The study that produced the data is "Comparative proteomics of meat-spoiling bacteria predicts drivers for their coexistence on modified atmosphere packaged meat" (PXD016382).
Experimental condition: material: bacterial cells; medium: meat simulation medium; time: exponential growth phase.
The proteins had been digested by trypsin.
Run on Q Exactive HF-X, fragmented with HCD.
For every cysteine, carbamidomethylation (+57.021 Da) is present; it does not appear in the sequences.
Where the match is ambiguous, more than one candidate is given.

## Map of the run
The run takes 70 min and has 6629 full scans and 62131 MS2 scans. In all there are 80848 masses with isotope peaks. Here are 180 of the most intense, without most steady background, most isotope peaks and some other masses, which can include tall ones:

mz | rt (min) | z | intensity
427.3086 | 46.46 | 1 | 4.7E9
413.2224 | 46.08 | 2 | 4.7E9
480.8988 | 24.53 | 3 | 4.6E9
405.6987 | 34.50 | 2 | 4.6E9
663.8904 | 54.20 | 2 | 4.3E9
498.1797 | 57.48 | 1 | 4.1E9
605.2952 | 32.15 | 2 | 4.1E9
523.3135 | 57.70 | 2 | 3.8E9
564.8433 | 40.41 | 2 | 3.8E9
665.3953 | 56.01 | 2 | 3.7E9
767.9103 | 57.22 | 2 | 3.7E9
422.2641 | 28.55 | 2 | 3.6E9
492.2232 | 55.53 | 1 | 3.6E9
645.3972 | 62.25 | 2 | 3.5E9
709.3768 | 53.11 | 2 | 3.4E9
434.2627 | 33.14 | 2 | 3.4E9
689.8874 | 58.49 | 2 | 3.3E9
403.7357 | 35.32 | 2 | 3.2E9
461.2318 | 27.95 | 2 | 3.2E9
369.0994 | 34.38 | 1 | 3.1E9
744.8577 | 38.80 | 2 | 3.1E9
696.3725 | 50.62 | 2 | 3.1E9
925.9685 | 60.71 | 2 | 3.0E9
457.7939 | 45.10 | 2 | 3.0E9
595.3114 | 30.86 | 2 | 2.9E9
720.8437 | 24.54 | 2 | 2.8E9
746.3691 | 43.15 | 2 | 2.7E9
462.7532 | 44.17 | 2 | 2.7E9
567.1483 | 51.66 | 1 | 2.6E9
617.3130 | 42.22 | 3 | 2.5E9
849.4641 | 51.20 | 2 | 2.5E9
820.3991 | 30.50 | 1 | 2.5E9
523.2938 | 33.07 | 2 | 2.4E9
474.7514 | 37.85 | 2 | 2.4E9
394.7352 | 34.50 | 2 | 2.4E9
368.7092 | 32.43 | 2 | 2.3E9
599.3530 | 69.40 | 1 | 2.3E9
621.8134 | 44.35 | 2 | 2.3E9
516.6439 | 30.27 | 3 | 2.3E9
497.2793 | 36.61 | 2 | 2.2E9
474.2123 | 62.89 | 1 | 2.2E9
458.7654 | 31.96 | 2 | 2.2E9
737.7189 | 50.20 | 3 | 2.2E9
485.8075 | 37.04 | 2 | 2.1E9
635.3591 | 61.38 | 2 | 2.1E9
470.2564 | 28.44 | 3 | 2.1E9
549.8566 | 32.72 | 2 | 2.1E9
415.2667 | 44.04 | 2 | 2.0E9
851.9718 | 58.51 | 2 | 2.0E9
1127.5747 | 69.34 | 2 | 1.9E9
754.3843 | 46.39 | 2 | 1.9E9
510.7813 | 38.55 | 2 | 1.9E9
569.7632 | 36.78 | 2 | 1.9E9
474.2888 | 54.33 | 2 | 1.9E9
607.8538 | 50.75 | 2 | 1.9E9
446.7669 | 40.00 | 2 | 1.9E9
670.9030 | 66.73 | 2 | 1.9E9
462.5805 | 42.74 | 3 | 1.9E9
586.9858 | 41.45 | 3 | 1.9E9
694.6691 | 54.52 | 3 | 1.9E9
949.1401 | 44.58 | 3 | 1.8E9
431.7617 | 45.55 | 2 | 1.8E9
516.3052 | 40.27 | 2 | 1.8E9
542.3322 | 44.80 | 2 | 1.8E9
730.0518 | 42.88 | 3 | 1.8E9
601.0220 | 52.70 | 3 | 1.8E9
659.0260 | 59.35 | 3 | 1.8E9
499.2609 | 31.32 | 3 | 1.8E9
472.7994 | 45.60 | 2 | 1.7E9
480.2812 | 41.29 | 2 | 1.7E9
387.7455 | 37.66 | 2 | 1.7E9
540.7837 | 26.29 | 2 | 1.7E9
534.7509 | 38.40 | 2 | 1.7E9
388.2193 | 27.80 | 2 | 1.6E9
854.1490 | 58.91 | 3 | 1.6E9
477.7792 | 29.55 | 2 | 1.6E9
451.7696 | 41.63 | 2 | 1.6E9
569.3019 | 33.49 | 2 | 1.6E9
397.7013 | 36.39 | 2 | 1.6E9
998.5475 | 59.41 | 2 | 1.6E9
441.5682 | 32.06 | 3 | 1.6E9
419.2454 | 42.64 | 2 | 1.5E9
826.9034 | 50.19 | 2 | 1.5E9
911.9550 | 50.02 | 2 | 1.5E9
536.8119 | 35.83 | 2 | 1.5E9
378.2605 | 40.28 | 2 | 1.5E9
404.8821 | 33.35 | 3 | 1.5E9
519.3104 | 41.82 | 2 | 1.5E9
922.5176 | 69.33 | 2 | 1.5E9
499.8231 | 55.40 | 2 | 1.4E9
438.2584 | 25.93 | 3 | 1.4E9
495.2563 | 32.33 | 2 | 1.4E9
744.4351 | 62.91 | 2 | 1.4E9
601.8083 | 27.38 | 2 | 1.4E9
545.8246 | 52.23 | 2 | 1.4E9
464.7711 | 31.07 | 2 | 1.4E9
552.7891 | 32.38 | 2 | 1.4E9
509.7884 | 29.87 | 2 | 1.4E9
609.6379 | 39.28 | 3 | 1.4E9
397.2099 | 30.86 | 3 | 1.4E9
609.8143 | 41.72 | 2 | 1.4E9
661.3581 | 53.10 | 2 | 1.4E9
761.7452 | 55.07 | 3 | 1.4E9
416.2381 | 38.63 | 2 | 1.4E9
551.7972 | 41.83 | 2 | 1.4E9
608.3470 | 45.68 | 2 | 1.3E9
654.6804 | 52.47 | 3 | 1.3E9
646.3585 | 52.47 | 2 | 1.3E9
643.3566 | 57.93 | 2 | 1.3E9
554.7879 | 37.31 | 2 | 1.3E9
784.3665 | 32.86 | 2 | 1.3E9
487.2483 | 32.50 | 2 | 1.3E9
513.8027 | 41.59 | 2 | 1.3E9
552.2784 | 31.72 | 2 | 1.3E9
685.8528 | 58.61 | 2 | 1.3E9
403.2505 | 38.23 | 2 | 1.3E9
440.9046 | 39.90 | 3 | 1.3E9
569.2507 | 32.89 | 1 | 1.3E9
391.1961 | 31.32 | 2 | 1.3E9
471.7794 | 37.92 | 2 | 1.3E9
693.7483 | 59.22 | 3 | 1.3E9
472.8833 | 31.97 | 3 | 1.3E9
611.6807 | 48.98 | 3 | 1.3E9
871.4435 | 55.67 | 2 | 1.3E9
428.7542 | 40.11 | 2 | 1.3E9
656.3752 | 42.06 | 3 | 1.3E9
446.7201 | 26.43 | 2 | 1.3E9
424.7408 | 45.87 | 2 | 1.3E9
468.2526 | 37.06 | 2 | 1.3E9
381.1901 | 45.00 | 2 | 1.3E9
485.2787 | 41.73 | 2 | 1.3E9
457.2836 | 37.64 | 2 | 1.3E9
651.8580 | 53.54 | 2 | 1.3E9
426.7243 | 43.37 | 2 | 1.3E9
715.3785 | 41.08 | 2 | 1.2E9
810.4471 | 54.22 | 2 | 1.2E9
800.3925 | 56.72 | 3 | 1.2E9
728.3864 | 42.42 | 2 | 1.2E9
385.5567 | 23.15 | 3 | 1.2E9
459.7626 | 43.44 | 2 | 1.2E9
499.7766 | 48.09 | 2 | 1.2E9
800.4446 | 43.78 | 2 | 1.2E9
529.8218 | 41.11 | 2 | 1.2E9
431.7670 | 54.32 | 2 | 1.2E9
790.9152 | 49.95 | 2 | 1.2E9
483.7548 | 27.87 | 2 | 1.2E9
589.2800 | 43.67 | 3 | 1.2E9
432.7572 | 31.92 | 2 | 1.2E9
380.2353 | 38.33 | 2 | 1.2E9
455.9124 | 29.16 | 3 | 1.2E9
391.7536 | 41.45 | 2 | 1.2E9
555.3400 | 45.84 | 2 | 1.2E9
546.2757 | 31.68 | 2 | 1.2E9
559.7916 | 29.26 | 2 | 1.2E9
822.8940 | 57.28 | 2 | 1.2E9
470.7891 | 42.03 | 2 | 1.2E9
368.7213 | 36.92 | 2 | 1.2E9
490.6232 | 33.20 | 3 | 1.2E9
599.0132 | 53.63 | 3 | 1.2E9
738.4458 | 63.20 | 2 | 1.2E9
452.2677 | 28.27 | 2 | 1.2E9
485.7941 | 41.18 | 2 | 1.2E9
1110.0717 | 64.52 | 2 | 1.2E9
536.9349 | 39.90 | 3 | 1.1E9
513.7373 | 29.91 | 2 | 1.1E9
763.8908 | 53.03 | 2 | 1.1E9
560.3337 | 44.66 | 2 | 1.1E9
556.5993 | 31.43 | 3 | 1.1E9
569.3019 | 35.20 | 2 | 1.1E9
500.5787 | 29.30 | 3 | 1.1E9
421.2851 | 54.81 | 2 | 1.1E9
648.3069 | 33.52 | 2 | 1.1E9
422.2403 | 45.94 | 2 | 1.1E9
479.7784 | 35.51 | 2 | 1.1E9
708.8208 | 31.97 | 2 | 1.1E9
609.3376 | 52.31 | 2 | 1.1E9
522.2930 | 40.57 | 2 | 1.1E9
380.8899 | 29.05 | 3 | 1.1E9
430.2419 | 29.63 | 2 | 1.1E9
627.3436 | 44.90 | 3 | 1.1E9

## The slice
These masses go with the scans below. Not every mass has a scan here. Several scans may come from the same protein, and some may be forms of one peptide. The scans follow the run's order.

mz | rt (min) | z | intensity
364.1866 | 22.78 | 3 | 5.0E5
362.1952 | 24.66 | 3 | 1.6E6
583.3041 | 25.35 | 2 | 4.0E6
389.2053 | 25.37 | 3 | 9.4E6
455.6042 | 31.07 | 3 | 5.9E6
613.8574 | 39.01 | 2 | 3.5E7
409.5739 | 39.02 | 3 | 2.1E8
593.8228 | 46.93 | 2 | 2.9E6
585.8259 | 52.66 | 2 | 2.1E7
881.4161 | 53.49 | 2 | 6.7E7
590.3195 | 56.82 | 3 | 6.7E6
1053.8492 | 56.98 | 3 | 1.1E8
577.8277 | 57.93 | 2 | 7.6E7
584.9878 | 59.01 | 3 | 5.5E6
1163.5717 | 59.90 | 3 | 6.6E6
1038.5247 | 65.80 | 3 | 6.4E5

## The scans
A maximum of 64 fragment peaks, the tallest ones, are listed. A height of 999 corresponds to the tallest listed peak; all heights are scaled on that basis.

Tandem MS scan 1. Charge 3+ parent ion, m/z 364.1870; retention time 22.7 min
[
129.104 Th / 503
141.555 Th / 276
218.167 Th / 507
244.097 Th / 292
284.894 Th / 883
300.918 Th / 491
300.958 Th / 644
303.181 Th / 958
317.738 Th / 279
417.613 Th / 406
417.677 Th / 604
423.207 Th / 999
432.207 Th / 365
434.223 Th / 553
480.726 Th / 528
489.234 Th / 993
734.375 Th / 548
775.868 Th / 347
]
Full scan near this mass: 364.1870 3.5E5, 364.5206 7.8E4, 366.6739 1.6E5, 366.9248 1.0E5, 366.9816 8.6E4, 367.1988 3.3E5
Possible identities:
1. INEGDKMAGR - 0.95
Peak labels: y8-H2O²⁺ at 423.207; y9²⁺ at 489.234; y3 at 303.181; y4 at 434.223; y7 at 734.375; y9-NH3²⁺ at 480.726; y8²⁺ at 432.207; internal-NE at 244.097

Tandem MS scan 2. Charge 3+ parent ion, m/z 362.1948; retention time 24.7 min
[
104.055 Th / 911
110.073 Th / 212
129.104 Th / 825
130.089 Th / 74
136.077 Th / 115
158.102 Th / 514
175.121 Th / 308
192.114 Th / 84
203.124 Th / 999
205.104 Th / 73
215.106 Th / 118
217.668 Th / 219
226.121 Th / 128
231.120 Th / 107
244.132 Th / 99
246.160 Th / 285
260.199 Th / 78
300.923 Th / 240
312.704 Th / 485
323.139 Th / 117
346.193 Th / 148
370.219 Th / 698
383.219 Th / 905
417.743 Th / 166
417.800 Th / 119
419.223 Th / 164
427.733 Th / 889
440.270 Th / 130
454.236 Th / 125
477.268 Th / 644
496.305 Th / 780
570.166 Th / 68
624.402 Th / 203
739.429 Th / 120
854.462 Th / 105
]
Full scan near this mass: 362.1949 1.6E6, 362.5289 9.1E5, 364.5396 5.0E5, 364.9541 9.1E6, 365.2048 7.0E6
Possible identities:
1. MVDDKLHAR - 0.80
2. MVDDKIHAR - 0.15
Peak labels for the leading candidate: a2 at 203.124; imm. M at 104.055; y3 at 383.219; y7²⁺ at 427.733; y4 at 496.305; y6²⁺ at 370.219; y8²⁺ at 477.268; y5²⁺ at 312.704; y1 at 175.121; y2 at 246.160; imm. H at 110.073; y5 at 624.402; y7-NH3²⁺ at 419.223; y6 at 739.429; internal-VD at 215.106; b2 at 231.120; y7 at 854.462; internal-DK at 244.132; y3²⁺ at 192.114

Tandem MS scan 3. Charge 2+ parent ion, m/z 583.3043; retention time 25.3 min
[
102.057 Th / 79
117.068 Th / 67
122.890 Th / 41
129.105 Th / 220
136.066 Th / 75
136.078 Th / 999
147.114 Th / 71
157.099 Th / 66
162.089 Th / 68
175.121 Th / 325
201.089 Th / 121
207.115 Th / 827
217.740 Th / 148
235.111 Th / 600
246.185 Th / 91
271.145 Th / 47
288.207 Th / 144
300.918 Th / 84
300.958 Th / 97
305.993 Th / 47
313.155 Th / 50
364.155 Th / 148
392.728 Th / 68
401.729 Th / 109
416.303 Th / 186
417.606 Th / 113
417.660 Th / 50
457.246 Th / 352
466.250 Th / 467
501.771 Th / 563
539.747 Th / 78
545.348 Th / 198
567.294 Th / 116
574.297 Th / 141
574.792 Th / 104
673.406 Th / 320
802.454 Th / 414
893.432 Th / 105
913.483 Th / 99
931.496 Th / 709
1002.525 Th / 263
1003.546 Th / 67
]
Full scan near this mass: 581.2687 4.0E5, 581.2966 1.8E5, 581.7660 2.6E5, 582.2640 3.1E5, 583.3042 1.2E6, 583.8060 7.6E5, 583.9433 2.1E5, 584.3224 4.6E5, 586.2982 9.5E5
Possible identities:
1. YAEEQEKIR - 0.99
Peak labels: imm. Y at 136.078; a2 at 207.115; y7 at 931.496; b2 at 235.111; y8²⁺ at 501.771; y7²⁺ at 466.250; y6 at 802.454; y7-H2O²⁺ at 457.246; y1 at 175.121; y5 at 673.406; y8 at 1002.525; y4 at 545.348; y3 at 416.303; b3 at 364.155; y2 at 288.207; p-H2O²⁺ at 574.297; internal-AE at 201.089; y6²⁺ at 401.729; p-NH3²⁺ at 574.792; y7-H2O at 913.483; imm. E at 102.057; y6-H2O²⁺ at 392.728

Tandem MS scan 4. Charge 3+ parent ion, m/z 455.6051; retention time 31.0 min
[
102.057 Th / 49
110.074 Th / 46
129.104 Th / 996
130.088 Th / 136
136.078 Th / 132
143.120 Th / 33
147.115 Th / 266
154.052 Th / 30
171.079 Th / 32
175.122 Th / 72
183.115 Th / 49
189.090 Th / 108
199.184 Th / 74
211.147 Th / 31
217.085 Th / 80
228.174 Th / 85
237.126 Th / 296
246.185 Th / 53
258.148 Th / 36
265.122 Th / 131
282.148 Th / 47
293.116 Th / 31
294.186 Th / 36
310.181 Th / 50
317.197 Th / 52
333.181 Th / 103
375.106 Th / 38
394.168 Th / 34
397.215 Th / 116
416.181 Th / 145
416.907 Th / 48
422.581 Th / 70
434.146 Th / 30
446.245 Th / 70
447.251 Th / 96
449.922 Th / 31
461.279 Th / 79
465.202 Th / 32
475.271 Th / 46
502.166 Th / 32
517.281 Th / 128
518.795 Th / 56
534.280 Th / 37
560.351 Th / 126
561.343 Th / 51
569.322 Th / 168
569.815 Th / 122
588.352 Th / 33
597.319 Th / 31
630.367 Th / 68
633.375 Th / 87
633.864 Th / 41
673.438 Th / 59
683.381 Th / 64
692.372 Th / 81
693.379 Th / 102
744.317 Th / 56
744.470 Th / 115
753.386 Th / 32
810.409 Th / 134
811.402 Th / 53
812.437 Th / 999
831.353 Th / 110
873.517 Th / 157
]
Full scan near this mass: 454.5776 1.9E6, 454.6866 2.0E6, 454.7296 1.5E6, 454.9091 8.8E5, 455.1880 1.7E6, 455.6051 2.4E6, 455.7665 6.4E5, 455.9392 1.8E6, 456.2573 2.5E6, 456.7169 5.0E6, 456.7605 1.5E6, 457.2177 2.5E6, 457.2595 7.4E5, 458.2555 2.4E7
Possible identities:
1. VKTYEAIVKGEK - 0.99
Peak labels: y1-H2O at 129.104; y1 at 147.115; y10²⁺ at 569.322; y8 at 873.517; y1-NH3 at 130.088; imm. Y at 136.078; y5 at 560.351; y7 at 744.470; y3 at 333.181; b2 at 228.174; b6 at 692.372; y4 at 461.279; y11³⁺ at 422.581; y6 at 673.438; y9²⁺ at 518.795; imm. E at 102.057; y2-H2O at 258.148; internal-TYE at 394.168; internal-TYEA at 465.202; b2-NH3 at 211.147

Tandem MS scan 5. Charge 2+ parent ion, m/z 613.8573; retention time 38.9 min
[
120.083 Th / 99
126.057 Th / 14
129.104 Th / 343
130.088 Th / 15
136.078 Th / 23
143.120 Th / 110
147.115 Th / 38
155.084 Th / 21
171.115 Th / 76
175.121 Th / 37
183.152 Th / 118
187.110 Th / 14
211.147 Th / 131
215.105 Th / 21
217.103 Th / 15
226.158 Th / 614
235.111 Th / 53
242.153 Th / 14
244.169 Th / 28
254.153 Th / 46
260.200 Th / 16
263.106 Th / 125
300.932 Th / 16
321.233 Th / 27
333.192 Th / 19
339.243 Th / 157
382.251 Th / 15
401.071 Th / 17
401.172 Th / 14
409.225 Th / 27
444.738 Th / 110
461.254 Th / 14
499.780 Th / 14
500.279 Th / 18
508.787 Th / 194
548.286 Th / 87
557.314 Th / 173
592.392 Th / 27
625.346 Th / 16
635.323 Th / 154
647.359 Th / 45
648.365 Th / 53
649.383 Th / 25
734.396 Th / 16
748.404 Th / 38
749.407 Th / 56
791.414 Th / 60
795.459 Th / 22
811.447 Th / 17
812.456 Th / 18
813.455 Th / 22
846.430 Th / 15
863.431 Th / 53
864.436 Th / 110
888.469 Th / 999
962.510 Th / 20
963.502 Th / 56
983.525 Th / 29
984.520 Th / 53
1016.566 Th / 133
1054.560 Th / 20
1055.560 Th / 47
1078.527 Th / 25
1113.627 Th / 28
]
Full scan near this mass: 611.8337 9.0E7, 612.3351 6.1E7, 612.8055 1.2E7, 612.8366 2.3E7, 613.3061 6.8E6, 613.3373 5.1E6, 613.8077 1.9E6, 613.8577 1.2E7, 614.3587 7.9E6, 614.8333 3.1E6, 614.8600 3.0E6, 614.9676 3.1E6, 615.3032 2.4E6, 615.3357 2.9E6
Possible identities:
1. IPKPGVPESFR - 0.99
Peak labels: y8 at 888.469; internal-PK at 226.158; y9²⁺ at 508.787; y10²⁺ at 557.314; b3 at 339.243; y5 at 635.323; y9 at 1016.566; b2 at 211.147; a2 at 183.152; y8²⁺ at 444.738; imm. F at 120.083; y7 at 791.414; internal-SF at 235.111; internal-PGV at 254.153; y1 at 175.121; y10 at 1113.627; b3-H2O at 321.233; b6 at 592.392; y3 at 409.225; internal-PG at 155.084; y6 at 734.396; internal-KPGV at 382.251; y9-H2O²⁺ at 499.780
Another precursor seems to contribute: FDVDTVSQTGR (2+), giving b2 at 263.106; y3 at 333.192; y4 at 461.254; y5 at 548.286; y6 at 647.359; y7 at 748.404; y8 at 863.431; y9 at 962.510

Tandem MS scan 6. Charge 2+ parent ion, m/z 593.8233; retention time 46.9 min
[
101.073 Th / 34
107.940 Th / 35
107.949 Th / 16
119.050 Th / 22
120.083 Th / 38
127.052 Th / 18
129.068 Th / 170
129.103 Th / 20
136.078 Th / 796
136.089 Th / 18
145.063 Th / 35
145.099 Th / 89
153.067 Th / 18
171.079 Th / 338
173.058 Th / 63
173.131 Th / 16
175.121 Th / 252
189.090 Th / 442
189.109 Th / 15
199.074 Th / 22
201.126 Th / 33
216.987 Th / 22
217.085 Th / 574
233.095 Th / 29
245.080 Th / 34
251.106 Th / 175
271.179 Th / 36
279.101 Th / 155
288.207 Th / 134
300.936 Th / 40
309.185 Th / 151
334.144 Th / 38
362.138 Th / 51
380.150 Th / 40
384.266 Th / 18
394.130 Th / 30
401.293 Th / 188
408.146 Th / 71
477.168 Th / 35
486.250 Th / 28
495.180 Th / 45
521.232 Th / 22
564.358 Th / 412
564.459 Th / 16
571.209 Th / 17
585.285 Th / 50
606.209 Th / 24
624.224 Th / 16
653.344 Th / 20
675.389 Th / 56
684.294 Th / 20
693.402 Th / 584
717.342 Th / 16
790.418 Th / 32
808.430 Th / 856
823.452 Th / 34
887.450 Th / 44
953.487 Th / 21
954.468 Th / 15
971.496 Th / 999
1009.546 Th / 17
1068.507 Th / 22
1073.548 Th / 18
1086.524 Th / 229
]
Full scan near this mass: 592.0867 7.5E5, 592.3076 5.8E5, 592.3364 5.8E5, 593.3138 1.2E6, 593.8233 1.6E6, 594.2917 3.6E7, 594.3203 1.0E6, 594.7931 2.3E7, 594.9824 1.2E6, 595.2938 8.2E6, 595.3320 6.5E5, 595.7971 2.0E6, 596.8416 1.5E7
Possible identities:
1. ISVGIM(+15.99)YM(+15.99)IK - 0.90
Peak labels: imm. Y at 136.078; y7 at 887.450; b2 at 201.126; y1-H2O at 129.103; y9 at 1073.548; a2 at 173.131; y5 at 717.342

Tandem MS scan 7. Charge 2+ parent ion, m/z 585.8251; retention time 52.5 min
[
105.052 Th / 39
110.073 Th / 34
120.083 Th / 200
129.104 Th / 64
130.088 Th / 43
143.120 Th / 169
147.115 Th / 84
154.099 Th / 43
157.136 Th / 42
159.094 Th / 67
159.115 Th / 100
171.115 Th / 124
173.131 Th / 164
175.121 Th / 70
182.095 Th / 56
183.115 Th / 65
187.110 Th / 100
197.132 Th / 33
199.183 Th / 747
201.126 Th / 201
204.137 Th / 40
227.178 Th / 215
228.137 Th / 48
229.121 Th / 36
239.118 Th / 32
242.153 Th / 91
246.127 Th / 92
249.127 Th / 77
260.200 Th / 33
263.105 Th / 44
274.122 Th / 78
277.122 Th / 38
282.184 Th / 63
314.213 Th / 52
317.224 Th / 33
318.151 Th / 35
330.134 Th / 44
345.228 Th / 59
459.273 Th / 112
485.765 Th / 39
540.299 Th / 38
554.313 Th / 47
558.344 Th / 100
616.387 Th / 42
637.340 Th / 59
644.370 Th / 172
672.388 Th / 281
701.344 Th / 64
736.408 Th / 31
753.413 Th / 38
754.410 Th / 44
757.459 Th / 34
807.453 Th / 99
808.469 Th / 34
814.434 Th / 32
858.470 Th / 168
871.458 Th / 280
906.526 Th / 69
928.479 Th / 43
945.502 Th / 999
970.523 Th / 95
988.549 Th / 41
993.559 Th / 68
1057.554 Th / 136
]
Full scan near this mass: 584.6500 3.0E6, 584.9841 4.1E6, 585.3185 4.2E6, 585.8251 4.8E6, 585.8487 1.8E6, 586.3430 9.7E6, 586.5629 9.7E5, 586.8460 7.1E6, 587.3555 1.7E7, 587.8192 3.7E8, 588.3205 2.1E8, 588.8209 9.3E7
Against scan 6, this peptide measures about 16.00 Da lighter. Recurring here: scan 6's b2. Shifted by that mass: that scan's y5 to 701.344, y7 to 871.458, y9 to 1057.554.
Possible identities:
1. ISVGIM(+15.99)YMIK - 0.90
2. ISVGIMYM(+15.99)IK - 0.05
Peak labels for the leading candidate: y7 at 871.458; b2 at 201.126; a2 at 173.131; y9 at 1057.554; y7-CH4SO at 807.453; y8 at 970.523; y1 at 147.115; y8-CH4SO at 906.526; y9-CH4SO at 993.559; b2-H2O at 183.115; y1-H2O at 129.104; y5 at 701.344; b3-H2O at 282.184; y4 at 554.313; y1-NH3 at 130.088; y8²⁺ at 485.765; y2 at 260.200; y6 at 814.434

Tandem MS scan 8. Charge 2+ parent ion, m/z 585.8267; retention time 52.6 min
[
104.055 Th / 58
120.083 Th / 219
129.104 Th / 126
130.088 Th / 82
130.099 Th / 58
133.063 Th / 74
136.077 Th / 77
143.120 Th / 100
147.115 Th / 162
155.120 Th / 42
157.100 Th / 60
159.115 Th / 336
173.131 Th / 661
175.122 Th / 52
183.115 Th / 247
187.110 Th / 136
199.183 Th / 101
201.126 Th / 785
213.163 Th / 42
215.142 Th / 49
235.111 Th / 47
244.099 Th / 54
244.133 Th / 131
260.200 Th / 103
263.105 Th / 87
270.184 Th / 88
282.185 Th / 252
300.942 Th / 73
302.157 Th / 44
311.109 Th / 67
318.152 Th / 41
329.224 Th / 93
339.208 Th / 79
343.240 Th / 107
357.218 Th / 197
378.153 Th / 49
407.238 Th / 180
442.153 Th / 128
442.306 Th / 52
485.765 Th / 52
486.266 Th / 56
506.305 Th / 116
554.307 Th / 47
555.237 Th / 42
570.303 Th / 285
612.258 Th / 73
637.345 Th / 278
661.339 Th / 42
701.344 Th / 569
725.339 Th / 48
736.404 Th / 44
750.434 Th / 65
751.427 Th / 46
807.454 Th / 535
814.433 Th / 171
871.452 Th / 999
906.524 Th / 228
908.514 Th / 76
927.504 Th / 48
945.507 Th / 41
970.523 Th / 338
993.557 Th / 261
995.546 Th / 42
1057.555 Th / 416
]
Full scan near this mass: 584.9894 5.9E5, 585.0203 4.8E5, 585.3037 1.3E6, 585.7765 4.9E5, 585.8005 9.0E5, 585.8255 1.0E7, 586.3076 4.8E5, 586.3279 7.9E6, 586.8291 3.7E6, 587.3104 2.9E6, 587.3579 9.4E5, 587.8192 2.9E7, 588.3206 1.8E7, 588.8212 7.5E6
Same precursor as scan 7 and at about the same time. A modification may sit on another residue here, which would move the fragments between the two sites. Shared peaks include that scan's y1, y2, y5, y6, y7, y8, y8²⁺ and y9.
Possible identities:
1. ISVGIMYM(+15.99)IK - 0.99
Peak labels: y7 at 871.452; b2 at 201.126; a2 at 173.131; y5 at 701.344; y7-CH4SO at 807.454; y9 at 1057.555; y8 at 970.523; internal-SV-CO at 159.115; y4 at 570.303; y5-CH4SO at 637.345; y9-CH4SO at 993.557; b3-H2O at 282.185; b2-H2O at 183.115; y8-CH4SO at 906.524; b4 at 357.218; y3 at 407.238; y6 at 814.433; y1 at 147.115; internal-SV at 187.110; internal-SVG at 244.133; internal-MYM(+15.99) at 442.153; y1-H2O at 129.104; y4-CH4SO at 506.305; y3-CH4SO at 343.240; y2 at 260.200; a4 at 329.224; internal-VGI at 270.184; y1-NH3 at 130.088; b4-H2O at 339.208; imm. Y at 136.077; internal-YM(+15.99) at 311.109; y6-CH4SO at 750.434; internal-VG at 157.100; imm. M at 104.055; y8²⁺ 13C at 486.266; y8²⁺ at 485.765; internal-GIM at 302.157; internal-IMYM(+15.99) at 555.237

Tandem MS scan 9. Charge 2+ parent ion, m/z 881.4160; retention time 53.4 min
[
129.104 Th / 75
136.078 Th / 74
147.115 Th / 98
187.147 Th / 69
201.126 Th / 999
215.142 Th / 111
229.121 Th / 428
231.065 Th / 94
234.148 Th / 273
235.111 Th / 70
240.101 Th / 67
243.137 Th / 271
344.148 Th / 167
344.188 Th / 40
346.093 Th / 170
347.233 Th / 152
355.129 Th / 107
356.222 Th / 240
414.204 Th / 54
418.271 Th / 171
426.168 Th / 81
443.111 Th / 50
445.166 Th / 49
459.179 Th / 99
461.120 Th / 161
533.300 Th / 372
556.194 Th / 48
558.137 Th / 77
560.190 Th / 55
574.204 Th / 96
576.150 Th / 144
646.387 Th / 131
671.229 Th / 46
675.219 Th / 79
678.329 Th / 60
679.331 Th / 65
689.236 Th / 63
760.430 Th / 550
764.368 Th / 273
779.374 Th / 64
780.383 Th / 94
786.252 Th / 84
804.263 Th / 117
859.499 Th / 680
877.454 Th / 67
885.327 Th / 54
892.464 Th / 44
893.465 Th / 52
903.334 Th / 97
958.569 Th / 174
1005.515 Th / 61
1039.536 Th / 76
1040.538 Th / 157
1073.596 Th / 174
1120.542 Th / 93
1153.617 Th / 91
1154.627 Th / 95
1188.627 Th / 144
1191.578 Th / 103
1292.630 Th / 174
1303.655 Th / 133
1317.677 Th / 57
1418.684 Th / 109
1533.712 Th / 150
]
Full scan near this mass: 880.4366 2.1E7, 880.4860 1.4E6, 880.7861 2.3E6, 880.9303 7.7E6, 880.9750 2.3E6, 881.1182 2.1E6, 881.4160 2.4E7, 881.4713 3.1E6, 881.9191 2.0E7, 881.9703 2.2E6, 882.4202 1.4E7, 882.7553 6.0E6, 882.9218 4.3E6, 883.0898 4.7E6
Possible identities:
1. DLDDDDDVVNIDALSK - 0.99
Peak labels: a2 at 201.126; y8 at 859.499; y7 at 760.430; b2 at 229.121; y5 at 533.300; y2 at 234.148; y10 at 1073.596; y9 at 958.569; y4 at 418.271; internal-DDD at 346.093; b3 at 344.148; internal-DDDD at 461.120; y3 at 347.233; y14 at 1533.712; y11 at 1188.627; y12 at 1303.655; y6 at 646.387; b7 at 804.263; y13 at 1418.684; b4 at 459.179; y1 at 147.115; b8 at 903.334; b5 at 574.204; internal-DD at 231.065; b7-H2O at 786.252; y1-H2O at 129.104; b6 at 689.236; b8-H2O at 885.327; internal-NIDA at 414.204; b5-H2O at 556.194; b6-H2O at 671.229
Another precursor seems to contribute: EQDAYIFITPEYNR (2+), giving y5 at 678.329; y6 at 779.374; y7 at 892.464; y8 at 1039.536

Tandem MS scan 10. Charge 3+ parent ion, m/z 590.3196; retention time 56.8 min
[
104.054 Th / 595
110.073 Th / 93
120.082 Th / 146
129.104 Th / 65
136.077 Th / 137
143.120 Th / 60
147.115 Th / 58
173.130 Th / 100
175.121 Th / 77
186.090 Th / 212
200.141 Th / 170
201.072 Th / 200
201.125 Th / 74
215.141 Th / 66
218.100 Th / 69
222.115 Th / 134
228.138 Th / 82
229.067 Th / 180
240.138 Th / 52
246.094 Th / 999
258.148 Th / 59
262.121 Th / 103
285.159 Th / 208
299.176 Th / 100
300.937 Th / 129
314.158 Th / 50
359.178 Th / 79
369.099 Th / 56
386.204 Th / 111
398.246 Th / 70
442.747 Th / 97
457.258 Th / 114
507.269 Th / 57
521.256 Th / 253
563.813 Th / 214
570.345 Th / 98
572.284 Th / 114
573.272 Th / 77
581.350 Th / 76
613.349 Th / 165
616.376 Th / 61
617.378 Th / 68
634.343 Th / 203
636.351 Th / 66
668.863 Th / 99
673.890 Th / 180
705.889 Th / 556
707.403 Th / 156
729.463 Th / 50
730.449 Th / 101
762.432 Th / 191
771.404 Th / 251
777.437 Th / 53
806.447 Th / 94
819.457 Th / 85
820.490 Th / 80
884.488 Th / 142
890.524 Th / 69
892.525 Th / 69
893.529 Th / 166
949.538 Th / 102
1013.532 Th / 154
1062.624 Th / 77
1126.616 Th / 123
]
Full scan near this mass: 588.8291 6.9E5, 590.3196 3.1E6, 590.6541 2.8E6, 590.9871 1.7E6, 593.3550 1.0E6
Possible identities:
1. MNIGQVLELHIGM(+15.99)AAR - 0.99
Peak labels: b2 at 246.094; imm. M at 104.054; y13²⁺ at 705.889; y5 at 521.256; y7 at 771.404; y10²⁺ at 563.813; internal-GQ at 186.090; internal-NIG at 285.159; y6 at 634.343; y14²⁺ at 762.432; b2-NH3 at 229.067; y13-CH4SO²⁺ at 673.890; internal-NI-CO at 200.141; y11²⁺ at 613.349; y7-CH4SO at 707.403; y9 at 1013.532; y8 at 884.488; y10 at 1126.616; y5-CH4SO at 457.258; y7²⁺ at 386.204; y9-CH4SO at 949.538; internal-IGQ at 299.176; y12-NH3²⁺ at 668.863; y6-CH4SO at 570.345; y8²⁺ at 442.747; imm. H at 110.073; y15²⁺ at 819.457; internal-NI at 228.138; y8-CH4SO at 820.490; b3 at 359.178; y10-CH4SO at 1062.624; y1 at 175.121; y11-CH4SO²⁺ at 581.350; internal-IGQV at 398.246; a2 at 218.100; y9²⁺ at 507.269

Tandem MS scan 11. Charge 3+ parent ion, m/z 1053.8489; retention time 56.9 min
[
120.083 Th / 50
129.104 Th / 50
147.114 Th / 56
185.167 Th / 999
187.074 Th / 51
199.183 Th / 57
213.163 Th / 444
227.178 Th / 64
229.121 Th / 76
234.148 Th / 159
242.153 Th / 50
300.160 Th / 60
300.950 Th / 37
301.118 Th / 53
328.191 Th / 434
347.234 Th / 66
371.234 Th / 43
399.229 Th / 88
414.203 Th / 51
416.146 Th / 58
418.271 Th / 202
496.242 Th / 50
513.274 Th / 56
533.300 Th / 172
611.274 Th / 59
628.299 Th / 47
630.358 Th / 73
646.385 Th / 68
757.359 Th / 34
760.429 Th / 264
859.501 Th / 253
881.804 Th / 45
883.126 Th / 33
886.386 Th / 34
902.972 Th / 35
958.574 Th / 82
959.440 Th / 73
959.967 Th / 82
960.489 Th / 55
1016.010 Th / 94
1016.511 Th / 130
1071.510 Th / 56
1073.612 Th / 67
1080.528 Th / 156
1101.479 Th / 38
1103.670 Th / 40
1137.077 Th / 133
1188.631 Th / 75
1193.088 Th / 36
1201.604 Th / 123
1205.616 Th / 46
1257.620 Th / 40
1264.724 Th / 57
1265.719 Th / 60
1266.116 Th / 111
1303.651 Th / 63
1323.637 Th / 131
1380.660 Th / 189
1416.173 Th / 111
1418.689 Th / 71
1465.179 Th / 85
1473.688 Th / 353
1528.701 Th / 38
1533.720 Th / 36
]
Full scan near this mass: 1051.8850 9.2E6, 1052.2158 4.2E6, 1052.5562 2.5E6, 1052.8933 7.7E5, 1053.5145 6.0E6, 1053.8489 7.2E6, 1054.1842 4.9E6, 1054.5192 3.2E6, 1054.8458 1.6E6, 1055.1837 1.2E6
Possible identities:
1. VLDANDEEIELRDLDDDDDVVNIDALSK selected as M+1 - 0.99
Peak labels: a2 at 185.167; b2 at 213.163; b3 at 328.191; y26²⁺ at 1473.688; y7 at 760.429; y8 at 859.501; y4 at 418.271; y24²⁺ at 1380.660; y5 at 533.300; y2 at 234.148; y19²⁺ at 1080.528; y20²⁺ at 1137.077; y23²⁺ at 1323.637; y18²⁺ 13C at 1016.511; y21²⁺ at 1201.604; y25²⁺ at 1416.173; y22²⁺ at 1266.116; y18²⁺ at 1016.010; b4 at 399.229; y26-NH3²⁺ at 1465.179; y9 at 958.574; internal-LD at 229.121; y11 at 1188.631; y13 at 1418.689; y6 at 646.385; y3 at 347.234; y12 at 1303.651; internal-LDA at 300.160; b6-NH3 at 611.274; internal-DAND at 416.146; b5 at 513.274; y1 at 147.114; internal-DAN at 301.118; internal-DA at 187.074; internal-LDAN at 414.203; y1-H2O at 129.104; b5-NH3 at 496.242; b6 at 628.299; a4 at 371.234; y22-NH3²⁺ at 1257.620; y21-NH3²⁺ at 1193.088; y14 at 1533.720; b8 at 886.386

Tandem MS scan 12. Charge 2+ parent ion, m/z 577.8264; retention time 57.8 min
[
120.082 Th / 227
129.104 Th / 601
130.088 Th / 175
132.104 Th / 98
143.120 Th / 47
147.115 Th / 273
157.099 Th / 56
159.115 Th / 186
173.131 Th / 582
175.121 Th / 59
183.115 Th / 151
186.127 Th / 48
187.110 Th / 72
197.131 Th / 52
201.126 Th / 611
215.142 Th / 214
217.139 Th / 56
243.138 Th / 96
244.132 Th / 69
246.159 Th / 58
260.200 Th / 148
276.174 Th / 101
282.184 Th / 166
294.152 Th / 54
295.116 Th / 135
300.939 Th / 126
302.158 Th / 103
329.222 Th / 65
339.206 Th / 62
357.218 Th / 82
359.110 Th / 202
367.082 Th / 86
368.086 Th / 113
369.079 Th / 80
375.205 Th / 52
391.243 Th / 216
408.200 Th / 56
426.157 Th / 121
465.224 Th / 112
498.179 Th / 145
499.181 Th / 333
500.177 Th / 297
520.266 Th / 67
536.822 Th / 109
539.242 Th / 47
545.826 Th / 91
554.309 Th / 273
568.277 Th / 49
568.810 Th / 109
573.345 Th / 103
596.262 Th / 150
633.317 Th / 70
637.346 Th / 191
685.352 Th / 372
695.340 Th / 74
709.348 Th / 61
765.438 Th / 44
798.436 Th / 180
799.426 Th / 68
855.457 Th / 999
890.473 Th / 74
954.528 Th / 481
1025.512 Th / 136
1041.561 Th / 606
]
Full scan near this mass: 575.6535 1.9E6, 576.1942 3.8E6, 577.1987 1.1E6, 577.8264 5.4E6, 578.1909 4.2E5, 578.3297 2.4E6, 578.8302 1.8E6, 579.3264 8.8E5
Relative to scan 7, the neutral mass is about 16.00 Da lighter. Shared peaks include that scan's b2, y1, y2 and y4. Moved by the same mass: that scan's y5 to 685.352, y6 to 798.436, y7 to 855.457, y8 to 954.528, y9 to 1041.561.
Possible identities:
1. ISVGIMYMIK - 0.99
Peak labels: y7 at 855.457; b2 at 201.126; y9 at 1041.561; y1-H2O at 129.104; a2 at 173.131; y8 at 954.528; y5 at 685.352; y1 at 147.115; y4 at 554.309; y3 at 391.243; internal-SV-CO at 159.115; y6 at 798.436; y1-NH3 at 130.088; b3-H2O at 282.184; b2-H2O at 183.115; y2 at 260.200; internal-MY at 295.116; internal-MYM at 426.157; internal-GIMY at 465.224; internal-GIM at 302.158; b4 at 357.218; internal-SV at 187.110; internal-SVG at 244.132; a4 at 329.222; b4-H2O at 339.206; internal-IMY at 408.200; internal-VG at 157.099; internal-IMYM at 539.242

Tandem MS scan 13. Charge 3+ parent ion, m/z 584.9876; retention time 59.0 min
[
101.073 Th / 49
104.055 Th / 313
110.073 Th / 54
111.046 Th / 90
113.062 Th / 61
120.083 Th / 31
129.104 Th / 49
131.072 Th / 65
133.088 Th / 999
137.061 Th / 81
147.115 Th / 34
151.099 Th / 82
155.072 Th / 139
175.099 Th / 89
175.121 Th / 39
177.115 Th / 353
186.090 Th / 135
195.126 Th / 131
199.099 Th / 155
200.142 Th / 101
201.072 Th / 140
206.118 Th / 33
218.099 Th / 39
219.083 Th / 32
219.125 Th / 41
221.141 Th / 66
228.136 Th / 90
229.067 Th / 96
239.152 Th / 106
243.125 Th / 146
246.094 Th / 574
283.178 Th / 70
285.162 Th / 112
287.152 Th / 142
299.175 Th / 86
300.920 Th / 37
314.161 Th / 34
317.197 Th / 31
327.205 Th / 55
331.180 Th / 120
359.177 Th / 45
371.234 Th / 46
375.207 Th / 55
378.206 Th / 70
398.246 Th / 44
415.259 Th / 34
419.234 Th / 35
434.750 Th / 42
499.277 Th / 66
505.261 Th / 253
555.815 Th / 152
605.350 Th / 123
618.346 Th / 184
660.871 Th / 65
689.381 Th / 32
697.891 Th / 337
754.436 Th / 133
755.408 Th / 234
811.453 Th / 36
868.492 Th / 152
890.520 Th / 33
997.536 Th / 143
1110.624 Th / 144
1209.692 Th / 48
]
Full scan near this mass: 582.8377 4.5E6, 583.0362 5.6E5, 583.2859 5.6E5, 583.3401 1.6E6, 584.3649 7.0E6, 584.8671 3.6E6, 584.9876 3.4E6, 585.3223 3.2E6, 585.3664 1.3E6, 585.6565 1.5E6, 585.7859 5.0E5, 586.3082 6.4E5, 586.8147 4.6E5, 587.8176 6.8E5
Compared with scan 10, the neutral mass is about 16.00 Da lighter. The peaks in common include that scan's b2, b3 and y1. Moved by the same mass, divided by the ion's charge: that scan's y5 to 505.261, y6 to 618.346, y7 to 755.408, y7²⁺ to 378.206, y8 to 868.492.
Possible identities:
1. MNIGQVLELHIGMAAR - 0.99
Peak labels: b2 at 246.094; y13²⁺ at 697.891; imm. M at 104.055; y5 at 505.261; y7 at 755.408; y6 at 618.346; y8 at 868.492; y10²⁺ at 555.815; y10 at 1110.624; y9 at 997.536; internal-GQ at 186.090; y14²⁺ at 754.436; y11²⁺ at 605.350; a3 at 331.180; internal-NIG at 285.162; internal-NI-CO at 200.142; b2-NH3 at 229.067; internal-NI at 228.136; internal-IGQ at 299.175; y7²⁺ at 378.206; y9²⁺ at 499.277; y12-NH3²⁺ at 660.871; imm. H at 110.073; imm. Q at 101.073; y11 at 1209.692; b3 at 359.177; internal-IGQV at 398.246; y8²⁺ at 434.750; a2 at 218.099; y1 at 175.121; y15²⁺ at 811.453; y13-NH3²⁺ at 689.381; y3 at 317.197

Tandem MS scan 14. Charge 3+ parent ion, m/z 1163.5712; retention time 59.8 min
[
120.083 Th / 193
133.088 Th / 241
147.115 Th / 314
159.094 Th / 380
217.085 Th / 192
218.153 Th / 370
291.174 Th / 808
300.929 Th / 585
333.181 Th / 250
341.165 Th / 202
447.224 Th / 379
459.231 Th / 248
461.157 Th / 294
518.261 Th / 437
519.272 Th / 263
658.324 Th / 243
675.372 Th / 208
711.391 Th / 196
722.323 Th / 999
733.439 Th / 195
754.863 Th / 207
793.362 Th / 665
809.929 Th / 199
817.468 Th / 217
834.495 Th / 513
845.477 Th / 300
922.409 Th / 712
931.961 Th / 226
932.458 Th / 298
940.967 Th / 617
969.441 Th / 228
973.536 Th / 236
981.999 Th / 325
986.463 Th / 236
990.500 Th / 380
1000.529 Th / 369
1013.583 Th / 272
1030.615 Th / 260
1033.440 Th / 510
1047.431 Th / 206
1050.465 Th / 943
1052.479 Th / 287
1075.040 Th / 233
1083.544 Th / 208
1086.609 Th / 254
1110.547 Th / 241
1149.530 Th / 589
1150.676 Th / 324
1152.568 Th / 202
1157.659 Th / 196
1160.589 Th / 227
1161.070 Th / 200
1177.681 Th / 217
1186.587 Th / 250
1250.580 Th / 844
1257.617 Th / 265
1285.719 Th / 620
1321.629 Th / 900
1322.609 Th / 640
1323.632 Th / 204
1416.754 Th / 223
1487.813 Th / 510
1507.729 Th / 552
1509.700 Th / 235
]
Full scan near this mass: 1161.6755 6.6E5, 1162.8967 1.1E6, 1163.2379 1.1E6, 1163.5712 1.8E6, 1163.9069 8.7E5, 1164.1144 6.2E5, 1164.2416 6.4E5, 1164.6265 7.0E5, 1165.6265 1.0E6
Possible identities:
1. QLGIHIATPVFDGASEEDVWATVQEAGM(+15.99)ANDAK selected as M+2 - 0.99
Peak labels: y7 at 722.323; y10 at 1050.465; y13 at 1321.629; y12 at 1250.580; y9 at 922.409; y8 at 793.362; b18²⁺ at 940.967; y11 at 1149.530; b8 at 834.495; y10-NH3 at 1033.440; y5 at 518.261; b19²⁺ at 990.500; imm. W at 159.094; y4 at 447.224; y2 at 218.153; b19-NH3²⁺ at 981.999; y1 at 147.115; b18-NH3²⁺ at 932.458; internal-SEED at 461.157; b10-NH3 at 1013.583; y13-CH4SO at 1257.617; b10 at 1030.615; y12-CH4SO at 1186.587; y3 at 333.181; internal-PVFD at 459.231; y7-CH4SO at 658.324; b21-NH3²⁺ at 1110.547; y10-CH4SO at 986.463; b20-NH3²⁺ at 1075.040; b22-H2O²⁺ at 1160.589; b18-H2O²⁺ at 931.961; b8-NH3 at 817.468; b11 at 1177.681; b13²⁺ at 675.372; b20²⁺ at 1083.544; b22-NH3²⁺ at 1161.070; b16-H2O²⁺ at 809.929; b7 at 733.439; imm. F at 120.083; internal-SE at 217.085

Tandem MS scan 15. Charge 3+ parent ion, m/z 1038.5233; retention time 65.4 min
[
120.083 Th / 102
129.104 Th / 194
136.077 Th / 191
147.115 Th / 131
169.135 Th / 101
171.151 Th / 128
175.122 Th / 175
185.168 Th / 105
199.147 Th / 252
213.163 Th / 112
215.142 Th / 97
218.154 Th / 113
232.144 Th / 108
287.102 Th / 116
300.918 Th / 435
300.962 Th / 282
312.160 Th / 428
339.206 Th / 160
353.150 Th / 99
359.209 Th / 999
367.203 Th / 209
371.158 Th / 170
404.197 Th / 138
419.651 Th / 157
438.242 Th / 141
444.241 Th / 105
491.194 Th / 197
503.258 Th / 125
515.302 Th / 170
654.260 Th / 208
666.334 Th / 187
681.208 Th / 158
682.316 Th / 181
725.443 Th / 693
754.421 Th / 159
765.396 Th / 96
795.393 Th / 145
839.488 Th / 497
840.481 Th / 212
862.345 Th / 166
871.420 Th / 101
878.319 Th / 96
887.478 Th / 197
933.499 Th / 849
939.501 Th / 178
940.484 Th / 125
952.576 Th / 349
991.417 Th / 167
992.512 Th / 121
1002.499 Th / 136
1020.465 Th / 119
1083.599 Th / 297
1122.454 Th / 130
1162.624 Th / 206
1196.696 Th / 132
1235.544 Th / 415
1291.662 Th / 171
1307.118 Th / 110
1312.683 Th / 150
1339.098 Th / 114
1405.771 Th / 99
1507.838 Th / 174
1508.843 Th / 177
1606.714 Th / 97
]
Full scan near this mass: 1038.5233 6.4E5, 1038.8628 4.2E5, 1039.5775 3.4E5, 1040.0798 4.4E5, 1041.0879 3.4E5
Possible identities:
1. IMPEEDM(+15.99)PYLPDGTPVDIMLNPLGVPSR selected as M+1 - 0.60
2. IM(+15.99)PEEDMPYLPDGTPVDIMLNPLGVPSR selected as M+1 - 0.25
Peak labels for the leading candidate: y3 at 359.209; y7 at 725.443; y8 at 839.488; internal-PVD at 312.160; b10 at 1235.544; y9 at 952.576; y10 at 1083.599; imm. Y at 136.077; y18²⁺ at 939.501; y14 13C at 1508.843; y1 at 175.122; y14 at 1507.838; y5 at 515.302; internal-PDGT at 371.158; b7 at 862.345; y14²⁺ at 754.421; y24-H2O²⁺ at 1312.683; y11 at 1196.696; b9 at 1122.454

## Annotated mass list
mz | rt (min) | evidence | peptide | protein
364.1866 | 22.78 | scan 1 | INEGDKMAGR | rpoB
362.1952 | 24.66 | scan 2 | MVDDKLHAR (I or L uncertain) | rpoB
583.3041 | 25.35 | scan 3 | YAEEQEKIR | rpoB
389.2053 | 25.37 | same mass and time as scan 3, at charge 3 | YAEEQEKIR | rpoB
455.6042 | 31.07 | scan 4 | VKTYEAIVKGEK | rpoB
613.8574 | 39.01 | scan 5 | IPKPGVPESFR | rpoB
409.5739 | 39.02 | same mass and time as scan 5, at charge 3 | IPKPGVPESFR | rpoB
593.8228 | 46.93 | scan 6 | ISVGIM(+15.99)YM(+15.99)IK | rpoB
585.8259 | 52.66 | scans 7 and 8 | ISVGIMYM(+15.99)IK | rpoB
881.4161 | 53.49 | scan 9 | DLDDDDDVVNIDALSK | rpoB
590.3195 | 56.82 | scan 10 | MNIGQVLELHIGM(+15.99)AAR | rpoB
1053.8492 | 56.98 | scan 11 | VLDANDEEIELRDLDDDDDVVNIDALSK selected as M+1 | rpoB
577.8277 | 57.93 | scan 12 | ISVGIMYMIK | rpoB
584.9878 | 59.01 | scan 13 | MNIGQVLELHIGMAAR | rpoB
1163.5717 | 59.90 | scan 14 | QLGIHIATPVFDGASEEDVWATVQEAGM(+15.99)ANDAK selected as M+2 | rpoB
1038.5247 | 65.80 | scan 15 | IMPEEDM(+15.99)PYLPDGTPVDIMLNPLGVPSR selected as M+1 (site uncertain) | rpoB

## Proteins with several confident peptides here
- Scans 1, 2, 3, 4, 5, 6, 7, 8, 9, 10, 11, 12, 13, 14 and 15: 11 peptides of DNA-directed RNA polymerase subunit beta (rpoB, A0AAW9JRT0). These scans cover residues 918-927, 937-1013, 1029-1038, 1042-1050, 1106-1128 and 1143-1179 of its 1193 residues.